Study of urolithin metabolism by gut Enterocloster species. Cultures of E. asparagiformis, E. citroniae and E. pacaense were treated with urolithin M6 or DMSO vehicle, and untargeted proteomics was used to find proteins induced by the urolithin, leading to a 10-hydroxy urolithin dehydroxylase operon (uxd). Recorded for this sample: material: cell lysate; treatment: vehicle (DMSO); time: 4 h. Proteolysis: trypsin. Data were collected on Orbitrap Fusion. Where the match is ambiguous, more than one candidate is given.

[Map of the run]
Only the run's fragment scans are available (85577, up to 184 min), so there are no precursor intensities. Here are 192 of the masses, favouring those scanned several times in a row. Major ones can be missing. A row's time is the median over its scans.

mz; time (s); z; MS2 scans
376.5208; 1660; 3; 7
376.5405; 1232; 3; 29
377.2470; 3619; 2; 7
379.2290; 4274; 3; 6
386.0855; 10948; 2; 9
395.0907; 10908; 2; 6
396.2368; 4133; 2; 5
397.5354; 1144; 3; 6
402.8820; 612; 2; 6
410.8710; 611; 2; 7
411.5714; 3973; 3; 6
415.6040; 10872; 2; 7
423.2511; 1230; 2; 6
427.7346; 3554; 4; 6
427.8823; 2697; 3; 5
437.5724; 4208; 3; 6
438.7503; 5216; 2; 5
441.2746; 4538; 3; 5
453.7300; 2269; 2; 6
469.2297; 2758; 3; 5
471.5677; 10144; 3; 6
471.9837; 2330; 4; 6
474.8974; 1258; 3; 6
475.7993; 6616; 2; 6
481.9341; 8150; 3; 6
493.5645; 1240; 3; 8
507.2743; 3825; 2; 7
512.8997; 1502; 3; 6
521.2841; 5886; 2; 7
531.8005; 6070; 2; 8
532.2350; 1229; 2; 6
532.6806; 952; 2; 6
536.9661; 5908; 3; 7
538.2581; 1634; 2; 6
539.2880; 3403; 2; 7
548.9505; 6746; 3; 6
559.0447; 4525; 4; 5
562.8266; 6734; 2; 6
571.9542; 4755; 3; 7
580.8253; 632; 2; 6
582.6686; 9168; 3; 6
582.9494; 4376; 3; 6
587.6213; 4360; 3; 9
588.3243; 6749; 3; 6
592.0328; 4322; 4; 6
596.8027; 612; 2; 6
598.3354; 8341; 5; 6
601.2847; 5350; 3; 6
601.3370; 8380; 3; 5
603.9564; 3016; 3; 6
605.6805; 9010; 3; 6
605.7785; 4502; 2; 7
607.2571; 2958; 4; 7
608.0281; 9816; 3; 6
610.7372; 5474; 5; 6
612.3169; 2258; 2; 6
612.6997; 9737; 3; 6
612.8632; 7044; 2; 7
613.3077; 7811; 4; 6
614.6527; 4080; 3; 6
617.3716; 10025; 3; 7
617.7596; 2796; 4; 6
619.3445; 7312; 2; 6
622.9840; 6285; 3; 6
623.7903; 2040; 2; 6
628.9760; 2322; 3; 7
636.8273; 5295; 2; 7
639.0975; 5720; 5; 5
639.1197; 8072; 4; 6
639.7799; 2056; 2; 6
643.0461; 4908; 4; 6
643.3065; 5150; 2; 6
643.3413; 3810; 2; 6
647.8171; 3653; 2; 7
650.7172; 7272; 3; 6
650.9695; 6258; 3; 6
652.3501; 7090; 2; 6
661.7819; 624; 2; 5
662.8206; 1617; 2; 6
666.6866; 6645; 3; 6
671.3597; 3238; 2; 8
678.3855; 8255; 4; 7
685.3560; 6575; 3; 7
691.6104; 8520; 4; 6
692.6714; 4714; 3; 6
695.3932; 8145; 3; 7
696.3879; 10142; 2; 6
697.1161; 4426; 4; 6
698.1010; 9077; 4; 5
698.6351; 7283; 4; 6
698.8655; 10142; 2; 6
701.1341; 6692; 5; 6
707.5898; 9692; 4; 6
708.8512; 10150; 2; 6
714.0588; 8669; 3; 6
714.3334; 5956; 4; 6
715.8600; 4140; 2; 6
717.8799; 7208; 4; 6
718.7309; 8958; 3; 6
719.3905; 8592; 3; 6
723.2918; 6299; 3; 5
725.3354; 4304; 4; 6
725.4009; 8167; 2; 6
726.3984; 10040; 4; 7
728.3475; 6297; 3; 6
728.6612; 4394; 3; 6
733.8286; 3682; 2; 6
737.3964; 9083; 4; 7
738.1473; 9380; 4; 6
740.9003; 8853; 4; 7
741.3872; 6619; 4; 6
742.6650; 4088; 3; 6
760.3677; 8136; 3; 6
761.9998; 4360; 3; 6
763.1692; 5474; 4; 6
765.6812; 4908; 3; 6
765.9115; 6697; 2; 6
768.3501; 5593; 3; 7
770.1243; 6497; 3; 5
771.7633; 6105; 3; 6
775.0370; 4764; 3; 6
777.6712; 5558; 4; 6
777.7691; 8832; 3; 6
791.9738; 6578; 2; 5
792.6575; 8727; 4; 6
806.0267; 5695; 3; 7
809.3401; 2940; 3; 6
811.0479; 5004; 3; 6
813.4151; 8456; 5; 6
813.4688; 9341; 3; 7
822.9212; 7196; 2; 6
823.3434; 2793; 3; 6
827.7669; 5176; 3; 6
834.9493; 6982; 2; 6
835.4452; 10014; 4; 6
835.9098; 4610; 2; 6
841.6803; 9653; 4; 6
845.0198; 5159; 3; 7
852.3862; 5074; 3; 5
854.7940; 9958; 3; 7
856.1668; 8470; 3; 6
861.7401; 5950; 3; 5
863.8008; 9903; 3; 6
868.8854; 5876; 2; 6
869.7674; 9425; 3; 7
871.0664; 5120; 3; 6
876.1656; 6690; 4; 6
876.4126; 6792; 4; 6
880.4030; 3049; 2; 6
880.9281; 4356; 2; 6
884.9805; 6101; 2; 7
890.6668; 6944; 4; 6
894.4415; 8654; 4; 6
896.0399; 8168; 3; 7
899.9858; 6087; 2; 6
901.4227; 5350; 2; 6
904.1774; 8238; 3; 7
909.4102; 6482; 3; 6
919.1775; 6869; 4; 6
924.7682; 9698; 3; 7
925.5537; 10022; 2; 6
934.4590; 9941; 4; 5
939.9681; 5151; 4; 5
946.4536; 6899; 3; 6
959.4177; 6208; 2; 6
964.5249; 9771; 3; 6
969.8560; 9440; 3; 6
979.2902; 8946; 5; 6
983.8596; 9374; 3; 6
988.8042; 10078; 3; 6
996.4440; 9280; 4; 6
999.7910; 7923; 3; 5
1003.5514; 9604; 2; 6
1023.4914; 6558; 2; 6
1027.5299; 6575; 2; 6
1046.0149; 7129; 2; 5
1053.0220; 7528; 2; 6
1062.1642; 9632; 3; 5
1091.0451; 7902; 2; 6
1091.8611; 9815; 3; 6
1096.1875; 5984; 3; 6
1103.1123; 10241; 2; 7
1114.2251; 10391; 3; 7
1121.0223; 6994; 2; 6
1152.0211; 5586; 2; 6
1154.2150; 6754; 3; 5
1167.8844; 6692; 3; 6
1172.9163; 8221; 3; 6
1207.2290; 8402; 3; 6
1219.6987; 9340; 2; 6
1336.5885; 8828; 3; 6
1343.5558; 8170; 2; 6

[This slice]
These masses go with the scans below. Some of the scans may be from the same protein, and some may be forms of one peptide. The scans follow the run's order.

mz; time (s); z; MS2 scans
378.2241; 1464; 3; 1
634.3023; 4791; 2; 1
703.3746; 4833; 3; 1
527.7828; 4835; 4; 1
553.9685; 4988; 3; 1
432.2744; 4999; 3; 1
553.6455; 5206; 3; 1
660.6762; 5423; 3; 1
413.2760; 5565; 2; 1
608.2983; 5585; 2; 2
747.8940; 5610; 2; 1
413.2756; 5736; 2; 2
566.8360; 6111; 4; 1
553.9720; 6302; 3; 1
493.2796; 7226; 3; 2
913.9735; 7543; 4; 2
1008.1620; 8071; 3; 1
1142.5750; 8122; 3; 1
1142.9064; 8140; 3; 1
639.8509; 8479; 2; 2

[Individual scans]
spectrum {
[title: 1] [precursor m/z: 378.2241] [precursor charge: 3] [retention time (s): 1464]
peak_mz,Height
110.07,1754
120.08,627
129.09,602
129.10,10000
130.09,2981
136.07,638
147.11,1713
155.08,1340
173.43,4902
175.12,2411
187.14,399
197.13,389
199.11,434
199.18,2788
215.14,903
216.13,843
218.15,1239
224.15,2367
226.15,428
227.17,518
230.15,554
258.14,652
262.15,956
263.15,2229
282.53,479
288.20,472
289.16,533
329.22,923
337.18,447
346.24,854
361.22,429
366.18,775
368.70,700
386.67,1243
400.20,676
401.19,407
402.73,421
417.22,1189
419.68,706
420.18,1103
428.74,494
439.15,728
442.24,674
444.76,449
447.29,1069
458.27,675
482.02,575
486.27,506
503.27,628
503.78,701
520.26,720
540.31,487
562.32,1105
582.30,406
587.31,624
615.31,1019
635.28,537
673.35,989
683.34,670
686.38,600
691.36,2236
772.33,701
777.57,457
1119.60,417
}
Labelled peaks:
mz,ion
147.11,y1
218.15,y2
346.24,y3
447.29,y4
224.15,y4(2+)
562.32,y5
691.36,y6
402.73,y7(2+)
216.13,b2
329.22,b3
129.10,y1-H2O
130.09,y1-NH3
215.14,y4-H2O(2+)
673.35,y6-H2O
337.18,y6-H2O(2+)
199.11,b2-NH3
Rank 1: SKLIEDTKAK
Confidence: 0.99
From: Translation initiation factor IF-2 (infB, A0ABV2G4P3, Enterocloster citroniae)

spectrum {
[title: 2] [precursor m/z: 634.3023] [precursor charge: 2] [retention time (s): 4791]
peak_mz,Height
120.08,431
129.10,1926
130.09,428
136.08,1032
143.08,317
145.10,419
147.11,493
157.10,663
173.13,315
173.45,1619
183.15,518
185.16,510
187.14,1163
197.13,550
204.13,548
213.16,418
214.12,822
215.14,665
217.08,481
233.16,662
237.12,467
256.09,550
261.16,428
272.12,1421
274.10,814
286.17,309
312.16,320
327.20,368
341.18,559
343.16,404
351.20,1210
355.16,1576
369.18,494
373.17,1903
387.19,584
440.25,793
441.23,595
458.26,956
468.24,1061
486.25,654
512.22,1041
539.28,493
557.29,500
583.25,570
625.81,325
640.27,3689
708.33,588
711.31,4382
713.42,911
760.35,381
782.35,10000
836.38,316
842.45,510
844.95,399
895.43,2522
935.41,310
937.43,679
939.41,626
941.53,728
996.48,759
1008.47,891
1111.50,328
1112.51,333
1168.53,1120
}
Labelled peaks:
mz,ion
147.11,y1
204.13,y2
351.20,y3
512.22,y4
583.25,y5
640.27,y6
711.31,y7
782.35,y8
895.43,y9
996.48,y10
1111.50,y11
1168.53,y12
157.10,b2
272.12,b3
373.17,b4
486.25,b5
557.29,b6
130.09,y1-NH3
355.16,b4-H2O
468.24,b5-H2O
539.28,b6-H2O
129.10,a2
458.26,a5
187.14,int TI-CO
197.13,int TI-H2O
215.14,int TI
217.08,int DT
256.09,int GDT-H2O
274.10,int GDT
286.17,int TIA
387.19,int GDTI
120.08,F immonium
1112.51,y11 M+1
Rank 1: VGDTIAAGAC[+58.0055]FGK
Confidence: 0.90
From: Translation initiation factor IF-2 (infB, A0ABV2G4P3, Enterocloster citroniae)
Another precursor seems to contribute: AAALVEPVAAEVK (2+, m/z 634.37): b2 143.08, b3 214.12, b4 327.20, y7 713.42, y9 941.53

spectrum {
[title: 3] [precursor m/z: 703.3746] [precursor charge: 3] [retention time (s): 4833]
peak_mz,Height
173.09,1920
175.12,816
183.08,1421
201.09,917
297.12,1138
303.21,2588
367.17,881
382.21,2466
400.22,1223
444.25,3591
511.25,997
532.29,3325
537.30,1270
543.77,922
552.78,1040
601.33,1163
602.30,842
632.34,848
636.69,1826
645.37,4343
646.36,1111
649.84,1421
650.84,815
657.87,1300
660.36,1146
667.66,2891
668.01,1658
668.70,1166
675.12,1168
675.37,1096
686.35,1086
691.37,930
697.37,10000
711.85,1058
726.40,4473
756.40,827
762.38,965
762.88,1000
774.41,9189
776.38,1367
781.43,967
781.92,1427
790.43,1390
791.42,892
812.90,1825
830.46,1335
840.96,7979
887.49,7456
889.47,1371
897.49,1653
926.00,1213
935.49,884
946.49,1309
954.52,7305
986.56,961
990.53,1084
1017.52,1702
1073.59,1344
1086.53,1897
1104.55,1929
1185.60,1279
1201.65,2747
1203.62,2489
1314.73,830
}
Labelled peaks:
mz,ion
303.21,y2
532.29,y4
645.37,y5
774.41,y6
887.49,y7
444.25,y7(2+)
986.56,y8
1073.59,y9
537.30,y9(2+)
1201.65,y11
601.33,y11(2+)
1314.73,y12
657.87,y12(2+)
726.40,y13(2+)
790.43,y14(2+)
840.96,y15(2+)
897.49,y16(2+)
926.00,y17(2+)
954.52,y18(2+)
636.69,y18(3+)
660.36,y19(3+)
201.09,b2
756.40,y6-H2O
781.43,y14-H2O(2+)
781.92,y14-NH3(2+)
183.08,b2-H2O
297.12,b4-H2O
511.25,b6-H2O
1017.52,b11-H2O
1104.55,b12-H2O
552.78,b12-H2O(2+)
1203.62,b13-H2O
173.09,a2
697.37,p-H2O(3+)
367.17,int TQH
400.22,int GITQ
Rank 1: EAGGITQHIGASVIEINDRK
Confidence: 0.99
From: Translation initiation factor IF-2 (infB, A0ABV2G4P3, Enterocloster citroniae)

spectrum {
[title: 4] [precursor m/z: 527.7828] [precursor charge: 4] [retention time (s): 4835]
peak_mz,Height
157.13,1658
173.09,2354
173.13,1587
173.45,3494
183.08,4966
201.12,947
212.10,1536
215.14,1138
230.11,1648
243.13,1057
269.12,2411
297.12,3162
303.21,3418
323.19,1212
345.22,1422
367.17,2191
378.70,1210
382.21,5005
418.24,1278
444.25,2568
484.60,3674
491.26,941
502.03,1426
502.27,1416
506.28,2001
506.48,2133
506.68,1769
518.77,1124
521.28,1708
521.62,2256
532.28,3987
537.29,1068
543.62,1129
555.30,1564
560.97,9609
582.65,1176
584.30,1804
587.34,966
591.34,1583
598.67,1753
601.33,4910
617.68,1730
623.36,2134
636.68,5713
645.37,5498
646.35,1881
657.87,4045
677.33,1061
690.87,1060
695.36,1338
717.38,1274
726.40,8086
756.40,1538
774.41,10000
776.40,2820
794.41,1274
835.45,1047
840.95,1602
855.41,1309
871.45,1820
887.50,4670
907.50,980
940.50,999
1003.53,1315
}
Same neutral mass as scan 3, at another charge and at about the same time. Recurring here: scan 3's y6, y7, y7(2+), y11(2+), y12(2+), y13(2+), y15(2+) and y18(3+).
Labelled peaks:
mz,ion
303.21,y2
418.24,y3
532.28,y4
645.37,y5
323.19,y5(2+)
774.41,y6
887.50,y7
444.25,y7(2+)
601.33,y11(2+)
657.87,y12(2+)
726.40,y13(2+)
484.60,y13(3+)
840.95,y15(2+)
560.97,y15(3+)
598.67,y16(3+)
617.68,y17(3+)
636.68,y18(3+)
756.40,y6-H2O
378.70,y6-H2O(2+)
183.08,b2-H2O
297.12,b4-H2O
173.09,a2
230.11,a3
215.14,int IT
243.13,int IE
367.17,int TQH
Rank 1: EAGGITQHIGASVIEINDRK
Confidence: 0.99
From: Translation initiation factor IF-2 (infB, A0ABV2G4P3, Enterocloster citroniae)

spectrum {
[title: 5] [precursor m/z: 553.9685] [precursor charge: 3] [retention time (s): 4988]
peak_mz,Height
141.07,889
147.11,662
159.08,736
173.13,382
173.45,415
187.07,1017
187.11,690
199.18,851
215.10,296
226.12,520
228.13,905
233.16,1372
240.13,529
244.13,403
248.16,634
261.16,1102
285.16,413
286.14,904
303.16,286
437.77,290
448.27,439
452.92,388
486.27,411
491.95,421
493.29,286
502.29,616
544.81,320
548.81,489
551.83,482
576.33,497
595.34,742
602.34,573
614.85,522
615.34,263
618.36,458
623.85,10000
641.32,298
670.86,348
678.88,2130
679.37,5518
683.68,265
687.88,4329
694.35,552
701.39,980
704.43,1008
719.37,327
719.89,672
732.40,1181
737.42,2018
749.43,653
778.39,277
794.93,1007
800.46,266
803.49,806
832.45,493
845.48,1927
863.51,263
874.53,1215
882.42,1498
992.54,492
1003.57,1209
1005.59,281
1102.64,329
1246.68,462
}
Labelled peaks:
mz,ion
147.11,y1
248.16,y2
448.27,y4
576.33,y5
704.43,y6
803.49,y7
874.53,y8
437.77,y8(2+)
1003.57,y9
502.29,y9(2+)
1102.64,y10
551.83,y10(2+)
595.34,y11(2+)
1246.68,y12
623.85,y12(2+)
687.88,y13(2+)
737.42,y14(2+)
491.95,y14(3+)
794.93,y15(2+)
187.07,b2
286.14,b3
493.29,y9-H2O(2+)
614.85,y12-H2O(2+)
615.34,y12-NH3(2+)
678.88,y13-H2O(2+)
679.37,y13-NH3(2+)
641.32,b13-H2O(2+)
159.08,a2
187.11,int SV
215.10,int DV
226.12,int GSV-H2O
228.13,int VQ
244.13,int GSV
285.16,int VQG
Rank 1: ADVQGSVEAVKQSLTK
Confidence: 0.99
From: Translation initiation factor IF-2 (infB, A0ABV2G4P3, Enterocloster citroniae)

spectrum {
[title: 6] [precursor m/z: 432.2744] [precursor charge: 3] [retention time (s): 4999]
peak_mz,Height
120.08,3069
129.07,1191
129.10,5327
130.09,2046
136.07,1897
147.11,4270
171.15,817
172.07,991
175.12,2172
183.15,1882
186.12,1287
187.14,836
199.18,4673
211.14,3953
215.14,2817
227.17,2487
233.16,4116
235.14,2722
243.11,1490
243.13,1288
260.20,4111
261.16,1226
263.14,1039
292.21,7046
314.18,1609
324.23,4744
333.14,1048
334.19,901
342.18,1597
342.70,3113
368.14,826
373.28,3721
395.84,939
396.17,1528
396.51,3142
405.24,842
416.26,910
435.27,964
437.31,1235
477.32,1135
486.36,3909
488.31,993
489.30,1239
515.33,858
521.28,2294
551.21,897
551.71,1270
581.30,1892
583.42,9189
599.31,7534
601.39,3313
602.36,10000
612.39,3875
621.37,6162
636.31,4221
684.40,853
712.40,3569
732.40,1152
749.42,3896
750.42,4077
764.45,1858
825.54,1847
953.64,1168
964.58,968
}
Labelled peaks:
mz,ion
147.11,y1
260.20,y2
373.28,y3
187.14,y3(2+)
486.36,y4
583.42,y5
292.21,y5(2+)
825.54,y7
953.64,y8
477.32,y8(2+)
612.39,y11(2+)
129.07,b2
243.11,b3
342.18,b4
599.31,b6
712.40,b7
129.10,y1-H2O
130.09,y1-NH3
581.30,b6-H2O
314.18,a4
684.40,a7
324.23,int LPL
437.31,int LPLI
Rank 1: AGNVKELPLIIK
Confidence: 0.99
From: Translation initiation factor IF-2 (infB, A0ABV2G4P3, Enterocloster citroniae)

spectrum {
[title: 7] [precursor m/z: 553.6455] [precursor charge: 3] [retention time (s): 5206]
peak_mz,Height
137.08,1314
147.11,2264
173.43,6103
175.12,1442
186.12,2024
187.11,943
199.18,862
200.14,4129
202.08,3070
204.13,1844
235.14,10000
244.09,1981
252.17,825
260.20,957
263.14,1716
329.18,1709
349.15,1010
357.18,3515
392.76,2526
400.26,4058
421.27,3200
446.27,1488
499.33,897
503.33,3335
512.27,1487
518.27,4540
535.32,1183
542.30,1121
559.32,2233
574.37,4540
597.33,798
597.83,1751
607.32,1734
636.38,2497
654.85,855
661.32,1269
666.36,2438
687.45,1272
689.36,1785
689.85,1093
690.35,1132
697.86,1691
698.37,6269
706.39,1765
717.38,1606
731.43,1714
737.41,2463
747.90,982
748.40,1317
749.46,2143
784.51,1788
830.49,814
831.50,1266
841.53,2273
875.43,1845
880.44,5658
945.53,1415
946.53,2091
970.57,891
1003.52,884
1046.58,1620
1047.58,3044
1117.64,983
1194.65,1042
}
Labelled peaks:
mz,ion
175.12,y1
503.33,y4
252.17,y4(2+)
574.37,y5
687.45,y6
784.51,y7
392.76,y7(2+)
841.53,y8
421.27,y8(2+)
970.57,y9
1117.64,y10
559.32,y10(2+)
737.41,y13(2+)
186.12,b2
542.30,b5
689.36,b6
875.43,b8
200.14,y3-NH3(2+)
263.14,b5-NH3(2+)
357.18,int DQI
400.26,int ASLK
Rank 1: GKDQIFEGPLASLKR
Confidence: 0.99
From: Translation initiation factor IF-2 (infB, A0ABV2G4P3, Enterocloster citroniae)

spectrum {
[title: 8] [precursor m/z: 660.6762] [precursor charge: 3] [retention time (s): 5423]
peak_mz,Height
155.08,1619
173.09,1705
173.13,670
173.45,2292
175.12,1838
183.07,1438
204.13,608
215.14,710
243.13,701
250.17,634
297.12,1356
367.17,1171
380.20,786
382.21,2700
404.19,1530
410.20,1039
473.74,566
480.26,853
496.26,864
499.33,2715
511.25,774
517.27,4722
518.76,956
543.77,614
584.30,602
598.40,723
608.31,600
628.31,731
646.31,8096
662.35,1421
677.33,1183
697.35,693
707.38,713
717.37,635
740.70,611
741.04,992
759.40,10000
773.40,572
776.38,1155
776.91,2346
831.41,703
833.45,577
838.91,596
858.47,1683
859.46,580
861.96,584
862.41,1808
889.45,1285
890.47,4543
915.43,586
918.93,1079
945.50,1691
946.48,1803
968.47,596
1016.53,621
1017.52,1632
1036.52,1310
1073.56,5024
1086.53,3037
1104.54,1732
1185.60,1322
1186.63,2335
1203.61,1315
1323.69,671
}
Compared with scan 3, the neutral mass is about 128.10 Da lighter. Shifted by that mass: that scan's y2 to 175.12 (y1 here), y4 to 404.19 (y3 here), y5 to 517.27 (y4 here), y6 to 646.31 (y5 here), y7 to 759.40 (y6 here).
Labelled peaks:
mz,ion
175.12,y1
404.19,y3
517.27,y4
646.31,y5
759.40,y6
380.20,y6(2+)
858.47,y7
945.50,y8
1016.53,y9
1073.56,y10
1323.69,y12
662.35,y12(2+)
776.91,y14(2+)
833.45,y15(2+)
861.96,y16(2+)
890.47,y17(2+)
628.31,y5-H2O
717.37,y13-H2O(2+)
183.07,b2-H2O
297.12,b4-H2O
410.20,b5-H2O
511.25,b6-H2O
889.45,b9-H2O
946.48,b10-H2O
473.74,b10-H2O(2+)
1017.52,b11-H2O
1104.54,b12-H2O
1203.61,b13-H2O
173.09,a2
215.14,int IT
243.13,int IE
367.17,int TQH
480.26,int ITQH
Rank 1: EAGGITQHIGASVIEINDR
Confidence: 0.99
From: Translation initiation factor IF-2 (infB, A0ABV2G4P3, Enterocloster citroniae)

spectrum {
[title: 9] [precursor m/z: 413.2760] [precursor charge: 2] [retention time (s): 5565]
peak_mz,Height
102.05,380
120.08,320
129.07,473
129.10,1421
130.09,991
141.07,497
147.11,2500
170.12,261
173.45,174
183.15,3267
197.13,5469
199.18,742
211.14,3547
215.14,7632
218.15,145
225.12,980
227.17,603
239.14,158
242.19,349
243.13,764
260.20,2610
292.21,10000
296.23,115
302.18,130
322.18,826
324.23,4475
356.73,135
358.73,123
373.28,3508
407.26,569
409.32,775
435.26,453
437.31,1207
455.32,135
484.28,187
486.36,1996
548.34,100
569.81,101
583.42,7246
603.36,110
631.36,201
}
Labelled peaks:
mz,ion
147.11,y1
260.20,y2
373.28,y3
486.36,y4
583.42,y5
292.21,y5(2+)
243.13,b2
129.10,y1-H2O
130.09,y1-NH3
242.19,y2-H2O
225.12,b2-H2O
322.18,b3-H2O
435.26,b4-H2O
548.34,b5-H2O
102.05,a1
215.14,a2
183.15,int LP-CO
199.18,int LI-CO
211.14,int LP
227.17,int LI
324.23,int LPL
437.31,int LPLI
Rank 1: ELPLIIK
Confidence: 0.50
Alternatives: ELPIIIK, 0.50
The I/L forms fit the peaks equally well.
From: Translation initiation factor IF-2 (infB, A0ABV2G4P3, Enterocloster citroniae)

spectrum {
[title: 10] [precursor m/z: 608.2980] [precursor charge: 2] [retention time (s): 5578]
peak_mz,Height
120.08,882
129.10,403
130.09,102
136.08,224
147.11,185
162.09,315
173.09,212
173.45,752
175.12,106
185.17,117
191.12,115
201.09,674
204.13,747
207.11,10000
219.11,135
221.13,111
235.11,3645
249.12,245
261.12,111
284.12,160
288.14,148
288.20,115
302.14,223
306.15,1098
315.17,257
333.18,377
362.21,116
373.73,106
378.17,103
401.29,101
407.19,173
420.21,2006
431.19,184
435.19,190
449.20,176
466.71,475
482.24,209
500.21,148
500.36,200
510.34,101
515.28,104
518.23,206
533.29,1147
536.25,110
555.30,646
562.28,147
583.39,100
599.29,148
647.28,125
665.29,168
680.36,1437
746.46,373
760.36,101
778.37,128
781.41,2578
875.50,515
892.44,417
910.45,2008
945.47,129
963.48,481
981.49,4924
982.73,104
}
Labelled peaks:
mz,ion
147.11,y1
204.13,y2
333.18,y3
420.21,y4
533.29,y5
680.36,y6
781.41,y7
910.45,y8
981.49,y9
235.11,b2
306.15,b3
435.19,b4
129.10,y1-H2O
130.09,y1-NH3
315.17,y3-H2O
515.28,y5-H2O
892.44,y8-H2O
963.48,y9-H2O
482.24,y9-H2O(2+)
288.14,b3-H2O
518.23,b5-H2O
665.29,b6-H2O
207.11,a2
407.19,a4
599.29,p-H2O(2+)
173.09,int AE-CO
191.12,int FA-CO
201.09,int AE
219.11,int FA
221.13,int TF-CO
249.12,int TF
284.12,int AET-H2O
302.14,int AET
362.21,int TFI
378.17,int ETF
449.20,int FAET
120.08,F immonium
Rank 1: SFAETFISEGK
Confidence: 0.99
From: Translation initiation factor IF-2 (infB, A0ABV2G4P3, Enterocloster citroniae)

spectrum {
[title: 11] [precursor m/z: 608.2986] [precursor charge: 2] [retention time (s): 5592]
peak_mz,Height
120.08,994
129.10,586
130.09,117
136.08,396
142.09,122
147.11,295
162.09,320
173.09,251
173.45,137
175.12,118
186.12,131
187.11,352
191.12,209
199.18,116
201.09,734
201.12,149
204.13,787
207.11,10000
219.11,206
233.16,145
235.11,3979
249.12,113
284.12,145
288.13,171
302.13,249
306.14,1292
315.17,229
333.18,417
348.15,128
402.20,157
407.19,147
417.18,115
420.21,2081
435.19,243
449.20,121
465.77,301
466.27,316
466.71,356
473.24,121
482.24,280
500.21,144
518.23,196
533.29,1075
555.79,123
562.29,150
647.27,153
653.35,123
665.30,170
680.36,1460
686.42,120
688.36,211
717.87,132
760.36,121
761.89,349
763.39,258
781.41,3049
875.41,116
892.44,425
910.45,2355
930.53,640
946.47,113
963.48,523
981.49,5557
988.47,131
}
Same precursor as scan 10 and at about the same time. Shared peaks include scan 10's y2, y3, y4, y5, y6, y7, y8 and y9.
Labelled peaks:
mz,ion
147.11,y1
204.13,y2
333.18,y3
420.21,y4
533.29,y5
680.36,y6
781.41,y7
910.45,y8
981.49,y9
235.11,b2
306.14,b3
435.19,b4
129.10,y1-H2O
130.09,y1-NH3
186.12,y2-H2O
187.11,y2-NH3
315.17,y3-H2O
402.20,y4-H2O
763.39,y7-H2O
892.44,y8-H2O
963.48,y9-H2O
482.24,y9-H2O(2+)
288.13,b3-H2O
417.18,b4-H2O
518.23,b5-H2O
665.30,b6-H2O
207.11,a2
407.19,a4
173.09,int AE-CO
191.12,int FA-CO
201.09,int AE
201.12,int IS
219.11,int FA
249.12,int TF
284.12,int AET-H2O
302.13,int AET
348.15,int FAE
449.20,int FAET
120.08,F immonium
Rank 1: SFAETFISEGK
Confidence: 0.99
From: Translation initiation factor IF-2 (infB, A0ABV2G4P3, Enterocloster citroniae)

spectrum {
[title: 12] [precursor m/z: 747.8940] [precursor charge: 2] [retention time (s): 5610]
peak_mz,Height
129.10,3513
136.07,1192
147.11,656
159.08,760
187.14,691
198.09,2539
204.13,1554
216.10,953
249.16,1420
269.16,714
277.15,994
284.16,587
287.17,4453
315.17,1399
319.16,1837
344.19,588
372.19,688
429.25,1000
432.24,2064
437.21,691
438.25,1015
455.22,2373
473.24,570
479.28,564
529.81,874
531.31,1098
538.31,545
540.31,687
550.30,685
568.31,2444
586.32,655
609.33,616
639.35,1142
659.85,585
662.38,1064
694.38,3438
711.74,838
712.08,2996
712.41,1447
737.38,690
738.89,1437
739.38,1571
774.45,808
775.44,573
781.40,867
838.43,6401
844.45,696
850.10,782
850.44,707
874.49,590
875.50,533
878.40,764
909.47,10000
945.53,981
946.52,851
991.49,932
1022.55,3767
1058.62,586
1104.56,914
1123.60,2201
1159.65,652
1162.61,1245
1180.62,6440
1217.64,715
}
Labelled peaks:
mz,ion
147.11,y1
204.13,y2
319.16,y3
432.24,y4
531.31,y5
694.38,y6
781.40,y7
838.43,y8
909.47,y9
1022.55,y10
1123.60,y11
1180.62,y12
159.08,b2
216.10,b3
315.17,b4
372.19,b5
473.24,b6
586.32,b7
129.10,y1-H2O
1162.61,y12-H2O
659.85,y14-H2O(2+)
198.09,b3-H2O
455.22,b6-H2O
568.31,b7-H2O
639.35,b8-H2O
287.17,a4
344.19,a5
738.89,p-H2O(2+)
739.38,p-NH3(2+)
136.07,Y immonium
Rank 1: ASGVGTIAGSYVLDGK
Confidence: 0.99
From: Translation initiation factor IF-2 (infB, A0ABV2G4P3, Enterocloster citroniae)

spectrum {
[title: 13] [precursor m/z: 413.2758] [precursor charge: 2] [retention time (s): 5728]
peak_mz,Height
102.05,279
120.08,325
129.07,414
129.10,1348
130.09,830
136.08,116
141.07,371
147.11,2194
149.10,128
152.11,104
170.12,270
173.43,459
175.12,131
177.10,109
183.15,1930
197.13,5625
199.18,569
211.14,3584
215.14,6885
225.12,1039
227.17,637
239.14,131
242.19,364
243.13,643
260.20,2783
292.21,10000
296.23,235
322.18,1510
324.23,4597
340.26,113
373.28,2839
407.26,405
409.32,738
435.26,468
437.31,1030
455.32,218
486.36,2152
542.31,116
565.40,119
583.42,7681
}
Labelled peaks:
mz,ion
147.11,y1
260.20,y2
373.28,y3
486.36,y4
583.42,y5
292.21,y5(2+)
243.13,b2
129.10,y1-H2O
130.09,y1-NH3
242.19,y2-H2O
225.12,b2-H2O
322.18,b3-H2O
435.26,b4-H2O
102.05,a1
215.14,a2
183.15,int LP-CO
199.18,int LI-CO
211.14,int LP
227.17,int LI
324.23,int LPL
340.26,int LII
437.31,int LPLI
Rank 1: ELPLIIK
Confidence: 0.50
Alternatives: ELPIIIK, 0.50
The I/L forms fit the peaks equally well.
From: Translation initiation factor IF-2 (infB, A0ABV2G4P3, Enterocloster citroniae)

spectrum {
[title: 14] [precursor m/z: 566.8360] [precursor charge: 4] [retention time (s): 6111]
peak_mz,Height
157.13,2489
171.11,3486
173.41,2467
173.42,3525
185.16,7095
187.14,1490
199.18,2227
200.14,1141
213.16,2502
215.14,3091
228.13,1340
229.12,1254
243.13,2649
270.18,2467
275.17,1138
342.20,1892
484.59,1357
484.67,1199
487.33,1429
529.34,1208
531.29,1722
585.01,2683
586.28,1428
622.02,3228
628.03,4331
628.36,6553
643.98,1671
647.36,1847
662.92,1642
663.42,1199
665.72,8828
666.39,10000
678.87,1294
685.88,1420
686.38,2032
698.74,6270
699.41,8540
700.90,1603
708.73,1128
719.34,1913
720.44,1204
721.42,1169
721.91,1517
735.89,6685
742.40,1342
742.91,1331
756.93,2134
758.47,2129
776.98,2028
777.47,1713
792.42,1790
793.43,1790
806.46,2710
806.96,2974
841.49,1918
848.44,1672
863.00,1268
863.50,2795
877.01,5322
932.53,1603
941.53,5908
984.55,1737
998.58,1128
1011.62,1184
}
Labelled peaks:
mz,ion
275.17,y2
487.33,y4
758.47,y7
1011.62,y10
662.92,y13(2+)
720.44,y14(2+)
776.98,y15(2+)
841.49,y16(2+)
877.01,y17(2+)
585.01,y17(3+)
941.53,y18(2+)
628.03,y18(3+)
665.72,y19(3+)
698.74,y20(3+)
171.11,b2
270.18,b3
932.53,y18-H2O(2+)
647.36,b13-NH3(2+)
342.20,int VIE
628.36,y18(3+) M+1
Rank 1: GLVIEAELDKGKGPVATVLVQK
Confidence: 0.99
From: Translation initiation factor IF-2 (infB, A0ABV2G4P3, Enterocloster citroniae)

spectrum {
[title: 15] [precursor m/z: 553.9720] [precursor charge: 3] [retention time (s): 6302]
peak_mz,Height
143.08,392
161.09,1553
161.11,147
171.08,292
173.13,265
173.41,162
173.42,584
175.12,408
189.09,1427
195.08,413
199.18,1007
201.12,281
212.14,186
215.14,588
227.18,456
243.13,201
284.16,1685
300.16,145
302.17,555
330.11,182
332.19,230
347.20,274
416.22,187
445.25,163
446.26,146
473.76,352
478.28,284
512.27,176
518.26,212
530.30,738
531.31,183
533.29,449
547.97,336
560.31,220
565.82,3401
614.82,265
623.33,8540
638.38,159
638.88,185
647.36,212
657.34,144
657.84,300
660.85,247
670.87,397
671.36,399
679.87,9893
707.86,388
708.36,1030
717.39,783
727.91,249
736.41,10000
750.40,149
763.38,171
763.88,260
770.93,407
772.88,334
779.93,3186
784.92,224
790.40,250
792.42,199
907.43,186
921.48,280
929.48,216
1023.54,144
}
Labelled peaks:
mz,ion
175.12,y1
347.20,y3
560.31,y5
790.40,y7
473.76,y8(2+)
530.30,y9(2+)
565.82,y10(2+)
623.33,y11(2+)
679.87,y12(2+)
736.41,y13(2+)
779.93,y14(2+)
189.09,b2
302.17,b3
929.48,y8-NH3
614.82,y11-NH3(2+)
670.87,y12-H2O(2+)
671.36,y12-NH3(2+)
727.91,y13-NH3(2+)
770.93,y14-H2O(2+)
171.08,b2-H2O
284.16,b3-H2O
512.27,b5-H2O
161.09,a2
547.97,p-H2O(3+)
173.13,int SL-CO
199.18,int LL-CO
201.12,int SL
227.18,int LL
300.16,int LDA
Rank 1: TSLLDAIRETNVTAR
Confidence: 0.99
From: Translation initiation factor IF-2 (infB, A0ABV2G4P3, Enterocloster citroniae)

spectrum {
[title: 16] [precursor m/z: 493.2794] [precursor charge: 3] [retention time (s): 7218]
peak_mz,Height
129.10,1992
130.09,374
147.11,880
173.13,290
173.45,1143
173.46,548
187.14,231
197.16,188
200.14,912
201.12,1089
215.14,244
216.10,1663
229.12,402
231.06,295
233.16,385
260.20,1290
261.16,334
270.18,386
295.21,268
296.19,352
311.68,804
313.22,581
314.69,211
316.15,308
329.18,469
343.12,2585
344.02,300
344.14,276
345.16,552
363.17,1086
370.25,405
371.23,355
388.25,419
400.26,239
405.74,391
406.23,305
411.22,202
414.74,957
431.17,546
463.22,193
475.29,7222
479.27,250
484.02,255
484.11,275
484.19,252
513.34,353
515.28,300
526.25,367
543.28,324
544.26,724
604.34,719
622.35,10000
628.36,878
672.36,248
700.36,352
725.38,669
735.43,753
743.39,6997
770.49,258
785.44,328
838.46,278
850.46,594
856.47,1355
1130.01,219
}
Labelled peaks:
mz,ion
147.11,y1
260.20,y2
388.25,y3
475.29,y4
622.35,y5
311.68,y5(2+)
735.43,y6
850.46,y7
200.14,b2
313.22,b3
400.26,b4
513.34,b5
628.36,b6
314.69,b6(2+)
743.39,b7
856.47,b8
129.10,y1-H2O
130.09,y1-NH3
370.25,y3-H2O
371.23,y3-NH3
604.34,y5-H2O
295.21,b3-H2O
296.19,b3-NH3
725.38,b7-H2O
838.46,b8-H2O
173.13,int LS-CO
201.12,int LS
216.10,int SQ
229.12,int LD
231.06,int DD
233.16,int LF-CO
261.16,int LF
316.15,int SLD
329.18,int SQI
344.14,int LDD
345.16,int FSQ-H2O
363.17,int FSQ
431.17,int SLDD
Rank 1: AKLSLDDLFSQIK
Confidence: 0.99
From: Translation initiation factor IF-2 (infB, A0ABV2G4P3, Enterocloster citroniae)

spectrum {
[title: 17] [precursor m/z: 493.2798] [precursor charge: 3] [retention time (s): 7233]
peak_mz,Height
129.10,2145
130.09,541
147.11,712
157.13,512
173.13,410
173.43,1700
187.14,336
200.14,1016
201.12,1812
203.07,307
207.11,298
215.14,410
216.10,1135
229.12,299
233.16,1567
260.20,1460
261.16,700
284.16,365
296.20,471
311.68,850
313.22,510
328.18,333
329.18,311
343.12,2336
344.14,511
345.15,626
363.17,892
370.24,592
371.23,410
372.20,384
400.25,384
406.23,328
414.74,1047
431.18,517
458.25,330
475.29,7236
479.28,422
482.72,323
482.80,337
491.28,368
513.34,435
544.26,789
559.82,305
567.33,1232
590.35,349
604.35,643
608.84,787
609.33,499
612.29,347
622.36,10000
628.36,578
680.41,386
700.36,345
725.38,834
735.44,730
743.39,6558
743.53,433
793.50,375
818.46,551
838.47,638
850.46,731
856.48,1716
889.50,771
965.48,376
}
Same precursor as scan 16 and at about the same time. Recurring here: that scan's b8, y1, y2, y4, y5, y5(2+), y6 and y7.
Labelled peaks:
mz,ion
147.11,y1
260.20,y2
475.29,y4
622.36,y5
311.68,y5(2+)
735.44,y6
850.46,y7
965.48,y8
200.14,b2
313.22,b3
400.25,b4
513.34,b5
628.36,b6
743.39,b7
372.20,b7(2+)
856.48,b8
129.10,y1-H2O
130.09,y1-NH3
370.24,y3-H2O
371.23,y3-NH3
458.25,y4-NH3
604.35,y5-H2O
296.20,b3-NH3
725.38,b7-H2O
838.47,b8-H2O
173.13,int LS-CO
201.12,int LS
216.10,int SQ
229.12,int LD
233.16,int LF-CO
261.16,int LF
329.18,int SQI
344.14,int LDD
345.15,int FSQ-H2O
363.17,int FSQ
431.18,int SLDD
Rank 1: AKLSLDDLFSQIK
Confidence: 0.99
From: Translation initiation factor IF-2 (infB, A0ABV2G4P3, Enterocloster citroniae)

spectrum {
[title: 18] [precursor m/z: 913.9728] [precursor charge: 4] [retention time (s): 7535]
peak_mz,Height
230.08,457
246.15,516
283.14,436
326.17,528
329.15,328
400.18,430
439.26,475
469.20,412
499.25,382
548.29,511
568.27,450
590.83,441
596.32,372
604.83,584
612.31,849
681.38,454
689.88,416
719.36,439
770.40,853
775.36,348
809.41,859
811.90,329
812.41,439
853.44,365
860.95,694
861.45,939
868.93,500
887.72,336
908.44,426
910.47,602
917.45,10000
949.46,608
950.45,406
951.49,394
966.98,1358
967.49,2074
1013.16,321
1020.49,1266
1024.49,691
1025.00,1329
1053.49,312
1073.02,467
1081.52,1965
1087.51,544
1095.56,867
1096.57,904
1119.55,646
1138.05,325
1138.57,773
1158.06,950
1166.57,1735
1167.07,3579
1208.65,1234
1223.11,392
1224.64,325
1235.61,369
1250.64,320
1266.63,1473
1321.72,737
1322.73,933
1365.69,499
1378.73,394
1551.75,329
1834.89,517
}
Labelled peaks:
mz,ion
246.15,y2
719.36,y6
949.46,y8
1020.49,y9
1119.55,y10
1266.63,y11
1365.69,y12
1551.75,y14
811.90,y15(2+)
868.93,y16(2+)
917.45,y17(2+)
966.98,y18(2+)
1024.49,y19(2+)
1081.52,y20(2+)
1138.05,y21(2+)
1166.57,y22(2+)
1223.11,y23(2+)
853.44,y24(3+)
770.40,b8
1095.56,b11
548.29,b11(2+)
1208.65,b12
604.83,b12(2+)
1321.72,b13
1378.73,b14
689.88,b14(2+)
860.95,b17(2+)
908.44,y17-H2O(2+)
1073.02,y20-NH3(2+)
1158.06,y22-NH3(2+)
596.32,b12-NH3(2+)
230.08,int ND
283.14,int PNA
326.17,int PVE
329.15,int NDV
400.18,int GLND
439.26,int PVEI
469.20,int PNAGE
568.27,int PNAGEV
861.45,b17(2+) M+1
967.49,y18(2+) M+1
1025.00,y19(2+) M+1
1096.57,b11 M+1
1167.07,y22(2+) M+1
1322.73,b13 M+1
Rank 1: VKEAGPSTPVEILGLNDVPNAGEVFVATESEKEAR
Confidence: 0.99
From: Translation initiation factor IF-2 (infB, A0ABV2G4P3, Enterocloster citroniae)

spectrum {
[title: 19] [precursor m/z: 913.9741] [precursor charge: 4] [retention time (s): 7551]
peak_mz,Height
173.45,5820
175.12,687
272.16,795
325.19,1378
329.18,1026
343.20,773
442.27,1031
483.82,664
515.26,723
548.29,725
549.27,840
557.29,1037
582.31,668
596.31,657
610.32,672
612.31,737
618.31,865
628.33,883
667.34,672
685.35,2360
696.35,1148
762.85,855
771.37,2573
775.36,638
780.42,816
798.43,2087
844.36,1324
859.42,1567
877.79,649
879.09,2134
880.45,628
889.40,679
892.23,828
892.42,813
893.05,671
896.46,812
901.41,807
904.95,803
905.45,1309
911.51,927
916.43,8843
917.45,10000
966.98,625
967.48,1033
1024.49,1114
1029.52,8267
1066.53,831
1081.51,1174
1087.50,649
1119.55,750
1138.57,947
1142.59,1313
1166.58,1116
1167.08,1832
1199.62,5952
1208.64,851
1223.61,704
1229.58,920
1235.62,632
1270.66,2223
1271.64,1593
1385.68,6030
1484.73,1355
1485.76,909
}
The same precursor as scan 18 and at about the same time. Recurring here: that scan's b11(2+), b12, y10, y17(2+), y18(2+), y19(2+), y20(2+) and y22(2+).
Labelled peaks:
mz,ion
175.12,y1
1119.55,y10
917.45,y17(2+)
966.98,y18(2+)
1024.49,y19(2+)
1081.51,y20(2+)
1166.58,y22(2+)
896.46,y25(3+)
1142.59,y33(3+)
582.31,b6
548.29,b11(2+)
1208.64,b12
1270.66,y24-H2O(2+)
596.31,b12-NH3(2+)
272.16,int VAT
329.18,int KEA
967.48,y18(2+) M+1
1167.08,y22(2+) M+1
Rank 1: VKEAGPSTPVEILGLNDVPNAGEVFVATESEKEAR
Confidence: 0.90
From: Translation initiation factor IF-2 (infB, A0ABV2G4P3, Enterocloster citroniae)

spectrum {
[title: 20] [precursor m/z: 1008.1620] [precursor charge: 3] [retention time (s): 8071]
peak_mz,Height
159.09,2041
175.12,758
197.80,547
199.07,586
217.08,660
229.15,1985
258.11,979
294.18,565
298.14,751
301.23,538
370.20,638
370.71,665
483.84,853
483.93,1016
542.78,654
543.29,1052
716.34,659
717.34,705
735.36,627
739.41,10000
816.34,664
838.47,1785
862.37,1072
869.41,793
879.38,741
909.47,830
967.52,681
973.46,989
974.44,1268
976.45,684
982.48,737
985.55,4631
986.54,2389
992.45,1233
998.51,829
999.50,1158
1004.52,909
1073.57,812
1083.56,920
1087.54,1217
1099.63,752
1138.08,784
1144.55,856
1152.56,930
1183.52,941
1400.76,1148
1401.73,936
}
Labelled peaks:
mz,ion
543.29,y5
739.41,y7
370.20,y7(2+)
838.47,y8
985.55,y9
1400.76,y14
258.11,b2
879.38,b7
992.45,b8
967.52,y9-H2O
974.44,b8-H2O
1087.54,b9-H2O
199.07,int SE-H2O
217.08,int SE
159.09,W immonium
Rank 1: QELSEYELISEDWGGSTIFVPVSAHTK
Confidence: 0.90
From: Translation initiation factor IF-2 (infB, A0ABV2G4P3, Enterocloster citroniae)

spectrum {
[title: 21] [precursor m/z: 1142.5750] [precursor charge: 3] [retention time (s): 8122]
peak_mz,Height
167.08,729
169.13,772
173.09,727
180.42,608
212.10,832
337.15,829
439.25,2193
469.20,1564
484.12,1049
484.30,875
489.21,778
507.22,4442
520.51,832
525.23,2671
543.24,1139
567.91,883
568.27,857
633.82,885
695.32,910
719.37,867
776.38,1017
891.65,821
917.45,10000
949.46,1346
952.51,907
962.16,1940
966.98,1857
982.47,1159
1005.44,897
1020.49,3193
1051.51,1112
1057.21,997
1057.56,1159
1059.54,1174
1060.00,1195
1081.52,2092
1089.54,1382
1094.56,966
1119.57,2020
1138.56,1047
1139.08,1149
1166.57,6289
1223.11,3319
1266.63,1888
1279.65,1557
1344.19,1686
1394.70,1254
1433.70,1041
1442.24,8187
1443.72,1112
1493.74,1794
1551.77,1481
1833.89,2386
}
Compared with scan 18, the neutral mass is about 227.16 Da lighter. Shared peaks include that scan's y10, y11, y14, y17(2+), y18(2+), y20(2+), y22(2+) and y23(2+). Shifted by that mass: that scan's b8 to 543.24 (b6 here), b13 to 1094.56 (b11 here).
Labelled peaks:
mz,ion
719.37,y6
949.46,y8
1020.49,y9
1119.57,y10
1266.63,y11
633.82,y11(2+)
1551.77,y14
776.38,y14(2+)
1833.89,y17
917.45,y17(2+)
966.98,y18(2+)
1081.52,y20(2+)
1166.57,y22(2+)
1223.11,y23(2+)
1279.65,y24(2+)
1344.19,y25(2+)
1442.24,y27(2+)
543.24,b6
1094.56,b11
1493.74,b15
1433.70,y27-NH3(2+)
337.15,b4-H2O
525.23,b6-H2O
173.09,a2
212.10,int PN
439.25,int PVEI
469.20,int PNAGE
568.27,int PNAGEV
Rank 1: EAGPSTPVEILGLNDVPNAGEVFVATESEKEAR
Confidence: 0.90
From: Translation initiation factor IF-2 (infB, A0ABV2G4P3, Enterocloster citroniae)

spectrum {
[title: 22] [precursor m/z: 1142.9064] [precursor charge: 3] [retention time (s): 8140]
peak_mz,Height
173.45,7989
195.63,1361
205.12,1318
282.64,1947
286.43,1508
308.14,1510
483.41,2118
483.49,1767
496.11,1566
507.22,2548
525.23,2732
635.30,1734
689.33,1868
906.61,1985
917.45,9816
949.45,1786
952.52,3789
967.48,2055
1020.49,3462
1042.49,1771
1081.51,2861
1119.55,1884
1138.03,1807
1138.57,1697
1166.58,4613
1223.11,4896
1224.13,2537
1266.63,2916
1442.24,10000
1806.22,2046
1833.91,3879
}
Labelled peaks:
mz,ion
949.45,y8
1020.49,y9
1119.55,y10
1266.63,y11
1833.91,y17
917.45,y17(2+)
1081.51,y20(2+)
1166.58,y22(2+)
1223.11,y23(2+)
1442.24,y27(2+)
525.23,b6-H2O
Rank 1: EAGPSTPVEILGLNDVPNAGEVFVATESEKEAR picked at isotope +1
Confidence: 0.90
From: Translation initiation factor IF-2 (infB, A0ABV2G4P3, Enterocloster citroniae)

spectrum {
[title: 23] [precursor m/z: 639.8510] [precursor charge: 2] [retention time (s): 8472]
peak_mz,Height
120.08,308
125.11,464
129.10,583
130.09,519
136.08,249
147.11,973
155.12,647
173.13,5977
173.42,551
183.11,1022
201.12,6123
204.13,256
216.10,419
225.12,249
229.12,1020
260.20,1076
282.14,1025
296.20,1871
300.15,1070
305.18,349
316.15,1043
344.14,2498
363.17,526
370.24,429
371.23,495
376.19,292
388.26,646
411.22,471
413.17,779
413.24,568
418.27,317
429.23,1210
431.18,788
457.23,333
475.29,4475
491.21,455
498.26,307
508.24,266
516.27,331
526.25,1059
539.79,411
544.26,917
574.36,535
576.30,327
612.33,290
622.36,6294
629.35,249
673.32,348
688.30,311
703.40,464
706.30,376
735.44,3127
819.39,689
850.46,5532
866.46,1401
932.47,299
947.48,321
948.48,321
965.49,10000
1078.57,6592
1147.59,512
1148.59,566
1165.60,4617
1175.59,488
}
Compared with scan 16, this peptide measures about 199.13 Da lighter. Recurring here: scan 16's y1, y2, y3, y4, y5, y6 and y7. Shifted by that mass: scan 16's b4 to 201.12 (b2 here), b6 to 429.23 (b4 here), b7 to 544.26 (b5 here).
Labelled peaks:
mz,ion
147.11,y1
260.20,y2
388.26,y3
475.29,y4
622.36,y5
735.44,y6
850.46,y7
965.49,y8
1078.57,y9
539.79,y9(2+)
1165.60,y10
201.12,b2
429.23,b4
544.26,b5
129.10,y1-H2O
130.09,y1-NH3
370.24,y3-H2O
371.23,y3-NH3
947.48,y8-H2O
948.48,y8-NH3
1147.59,y10-H2O
183.11,b2-H2O
296.20,b3-H2O
411.22,b4-H2O
526.25,b5-H2O
173.13,a2
516.27,a5
216.10,int SQ
229.12,int LD
316.15,int SLD
344.14,int LDD
363.17,int FSQ
376.19,int DLF
431.18,int SLDD
457.23,int LDDL
491.21,int DDLF
120.08,F immonium
1148.59,y10-H2O M+1
Rank 1: LSLDDLFSQIK
Confidence: 0.99
From: Translation initiation factor IF-2 (infB, A0ABV2G4P3, Enterocloster citroniae)

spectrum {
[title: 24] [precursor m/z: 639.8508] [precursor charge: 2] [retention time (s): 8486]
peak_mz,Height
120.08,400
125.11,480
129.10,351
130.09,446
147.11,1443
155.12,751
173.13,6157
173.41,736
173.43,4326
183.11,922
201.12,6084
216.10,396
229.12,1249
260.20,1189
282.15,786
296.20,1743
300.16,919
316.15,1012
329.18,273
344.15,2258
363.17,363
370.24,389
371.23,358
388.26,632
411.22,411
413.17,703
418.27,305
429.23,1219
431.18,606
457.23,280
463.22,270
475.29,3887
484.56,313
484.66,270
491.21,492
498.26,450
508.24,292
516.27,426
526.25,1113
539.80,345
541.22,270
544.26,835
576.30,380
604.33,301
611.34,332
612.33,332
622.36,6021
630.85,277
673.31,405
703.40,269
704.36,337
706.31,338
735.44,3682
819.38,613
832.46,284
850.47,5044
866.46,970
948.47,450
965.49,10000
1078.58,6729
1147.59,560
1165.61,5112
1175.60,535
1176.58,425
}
Same precursor as scan 23 and at about the same time. Recurring here: scan 23's y4, y5, y6, y7, y8, y9, y9(2+) and y10.
Labelled peaks:
mz,ion
147.11,y1
260.20,y2
388.26,y3
475.29,y4
622.36,y5
735.44,y6
850.47,y7
965.49,y8
1078.58,y9
539.80,y9(2+)
1165.61,y10
201.12,b2
429.23,b4
544.26,b5
129.10,y1-H2O
130.09,y1-NH3
370.24,y3-H2O
371.23,y3-NH3
832.46,y7-H2O
948.47,y8-NH3
1147.59,y10-H2O
183.11,b2-H2O
296.20,b3-H2O
411.22,b4-H2O
526.25,b5-H2O
173.13,a2
516.27,a5
630.85,p-H2O(2+)
216.10,int SQ
229.12,int LD
316.15,int SLD
329.18,int SQI
344.15,int LDD
363.17,int FSQ
431.18,int SLDD
457.23,int LDDL
463.22,int DLFS
491.21,int DDLF
120.08,F immonium
Rank 1: LSLDDLFSQIK
Confidence: 0.99
From: Translation initiation factor IF-2 (infB, A0ABV2G4P3, Enterocloster citroniae)

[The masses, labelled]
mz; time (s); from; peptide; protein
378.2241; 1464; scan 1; SKLIEDTKAK; infB
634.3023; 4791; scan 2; VGDTIAAGAC[+58.0055]FGK; infB
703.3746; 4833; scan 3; EAGGITQHIGASVIEINDRK; infB
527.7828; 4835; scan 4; EAGGITQHIGASVIEINDRK; infB
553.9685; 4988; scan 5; ADVQGSVEAVKQSLTK; infB
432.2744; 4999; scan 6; AGNVKELPLIIK; infB
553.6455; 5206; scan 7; GKDQIFEGPLASLKR; infB
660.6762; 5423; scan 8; EAGGITQHIGASVIEINDR; infB
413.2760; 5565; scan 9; ELPLIIK (I or L uncertain); infB
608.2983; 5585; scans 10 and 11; SFAETFISEGK; infB
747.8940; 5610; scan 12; ASGVGTIAGSYVLDGK; infB
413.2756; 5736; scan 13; ELPLIIK (I or L uncertain); infB
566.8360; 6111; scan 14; GLVIEAELDKGKGPVATVLVQK; infB
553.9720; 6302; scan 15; TSLLDAIRETNVTAR; infB
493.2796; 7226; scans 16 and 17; AKLSLDDLFSQIK; infB
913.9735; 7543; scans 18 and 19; VKEAGPSTPVEILGLNDVPNAGEVFVATESEKEAR; infB
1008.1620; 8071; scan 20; QELSEYELISEDWGGSTIFVPVSAHTK; infB
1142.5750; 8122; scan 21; EAGPSTPVEILGLNDVPNAGEVFVATESEKEAR; infB
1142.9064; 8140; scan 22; EAGPSTPVEILGLNDVPNAGEVFVATESEKEAR picked at isotope +1; infB
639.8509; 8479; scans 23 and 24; LSLDDLFSQIK; infB

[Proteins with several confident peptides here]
- Scans 1, 2, 3, 4, 5, 6, 7, 8, 9, 10, 11, 12, 13, 14, 15, 16, 17, 18, 19, 20, 21, 22, 23 and 24: 17 peptides of Translation initiation factor IF-2 (infB, A0ABV2G4P3, Enterocloster citroniae). These scans cover residues 660-694, 767-793, 822-843, 848-860, 872-966, 1062-1077 and 1089-1103 of its 1143 residues.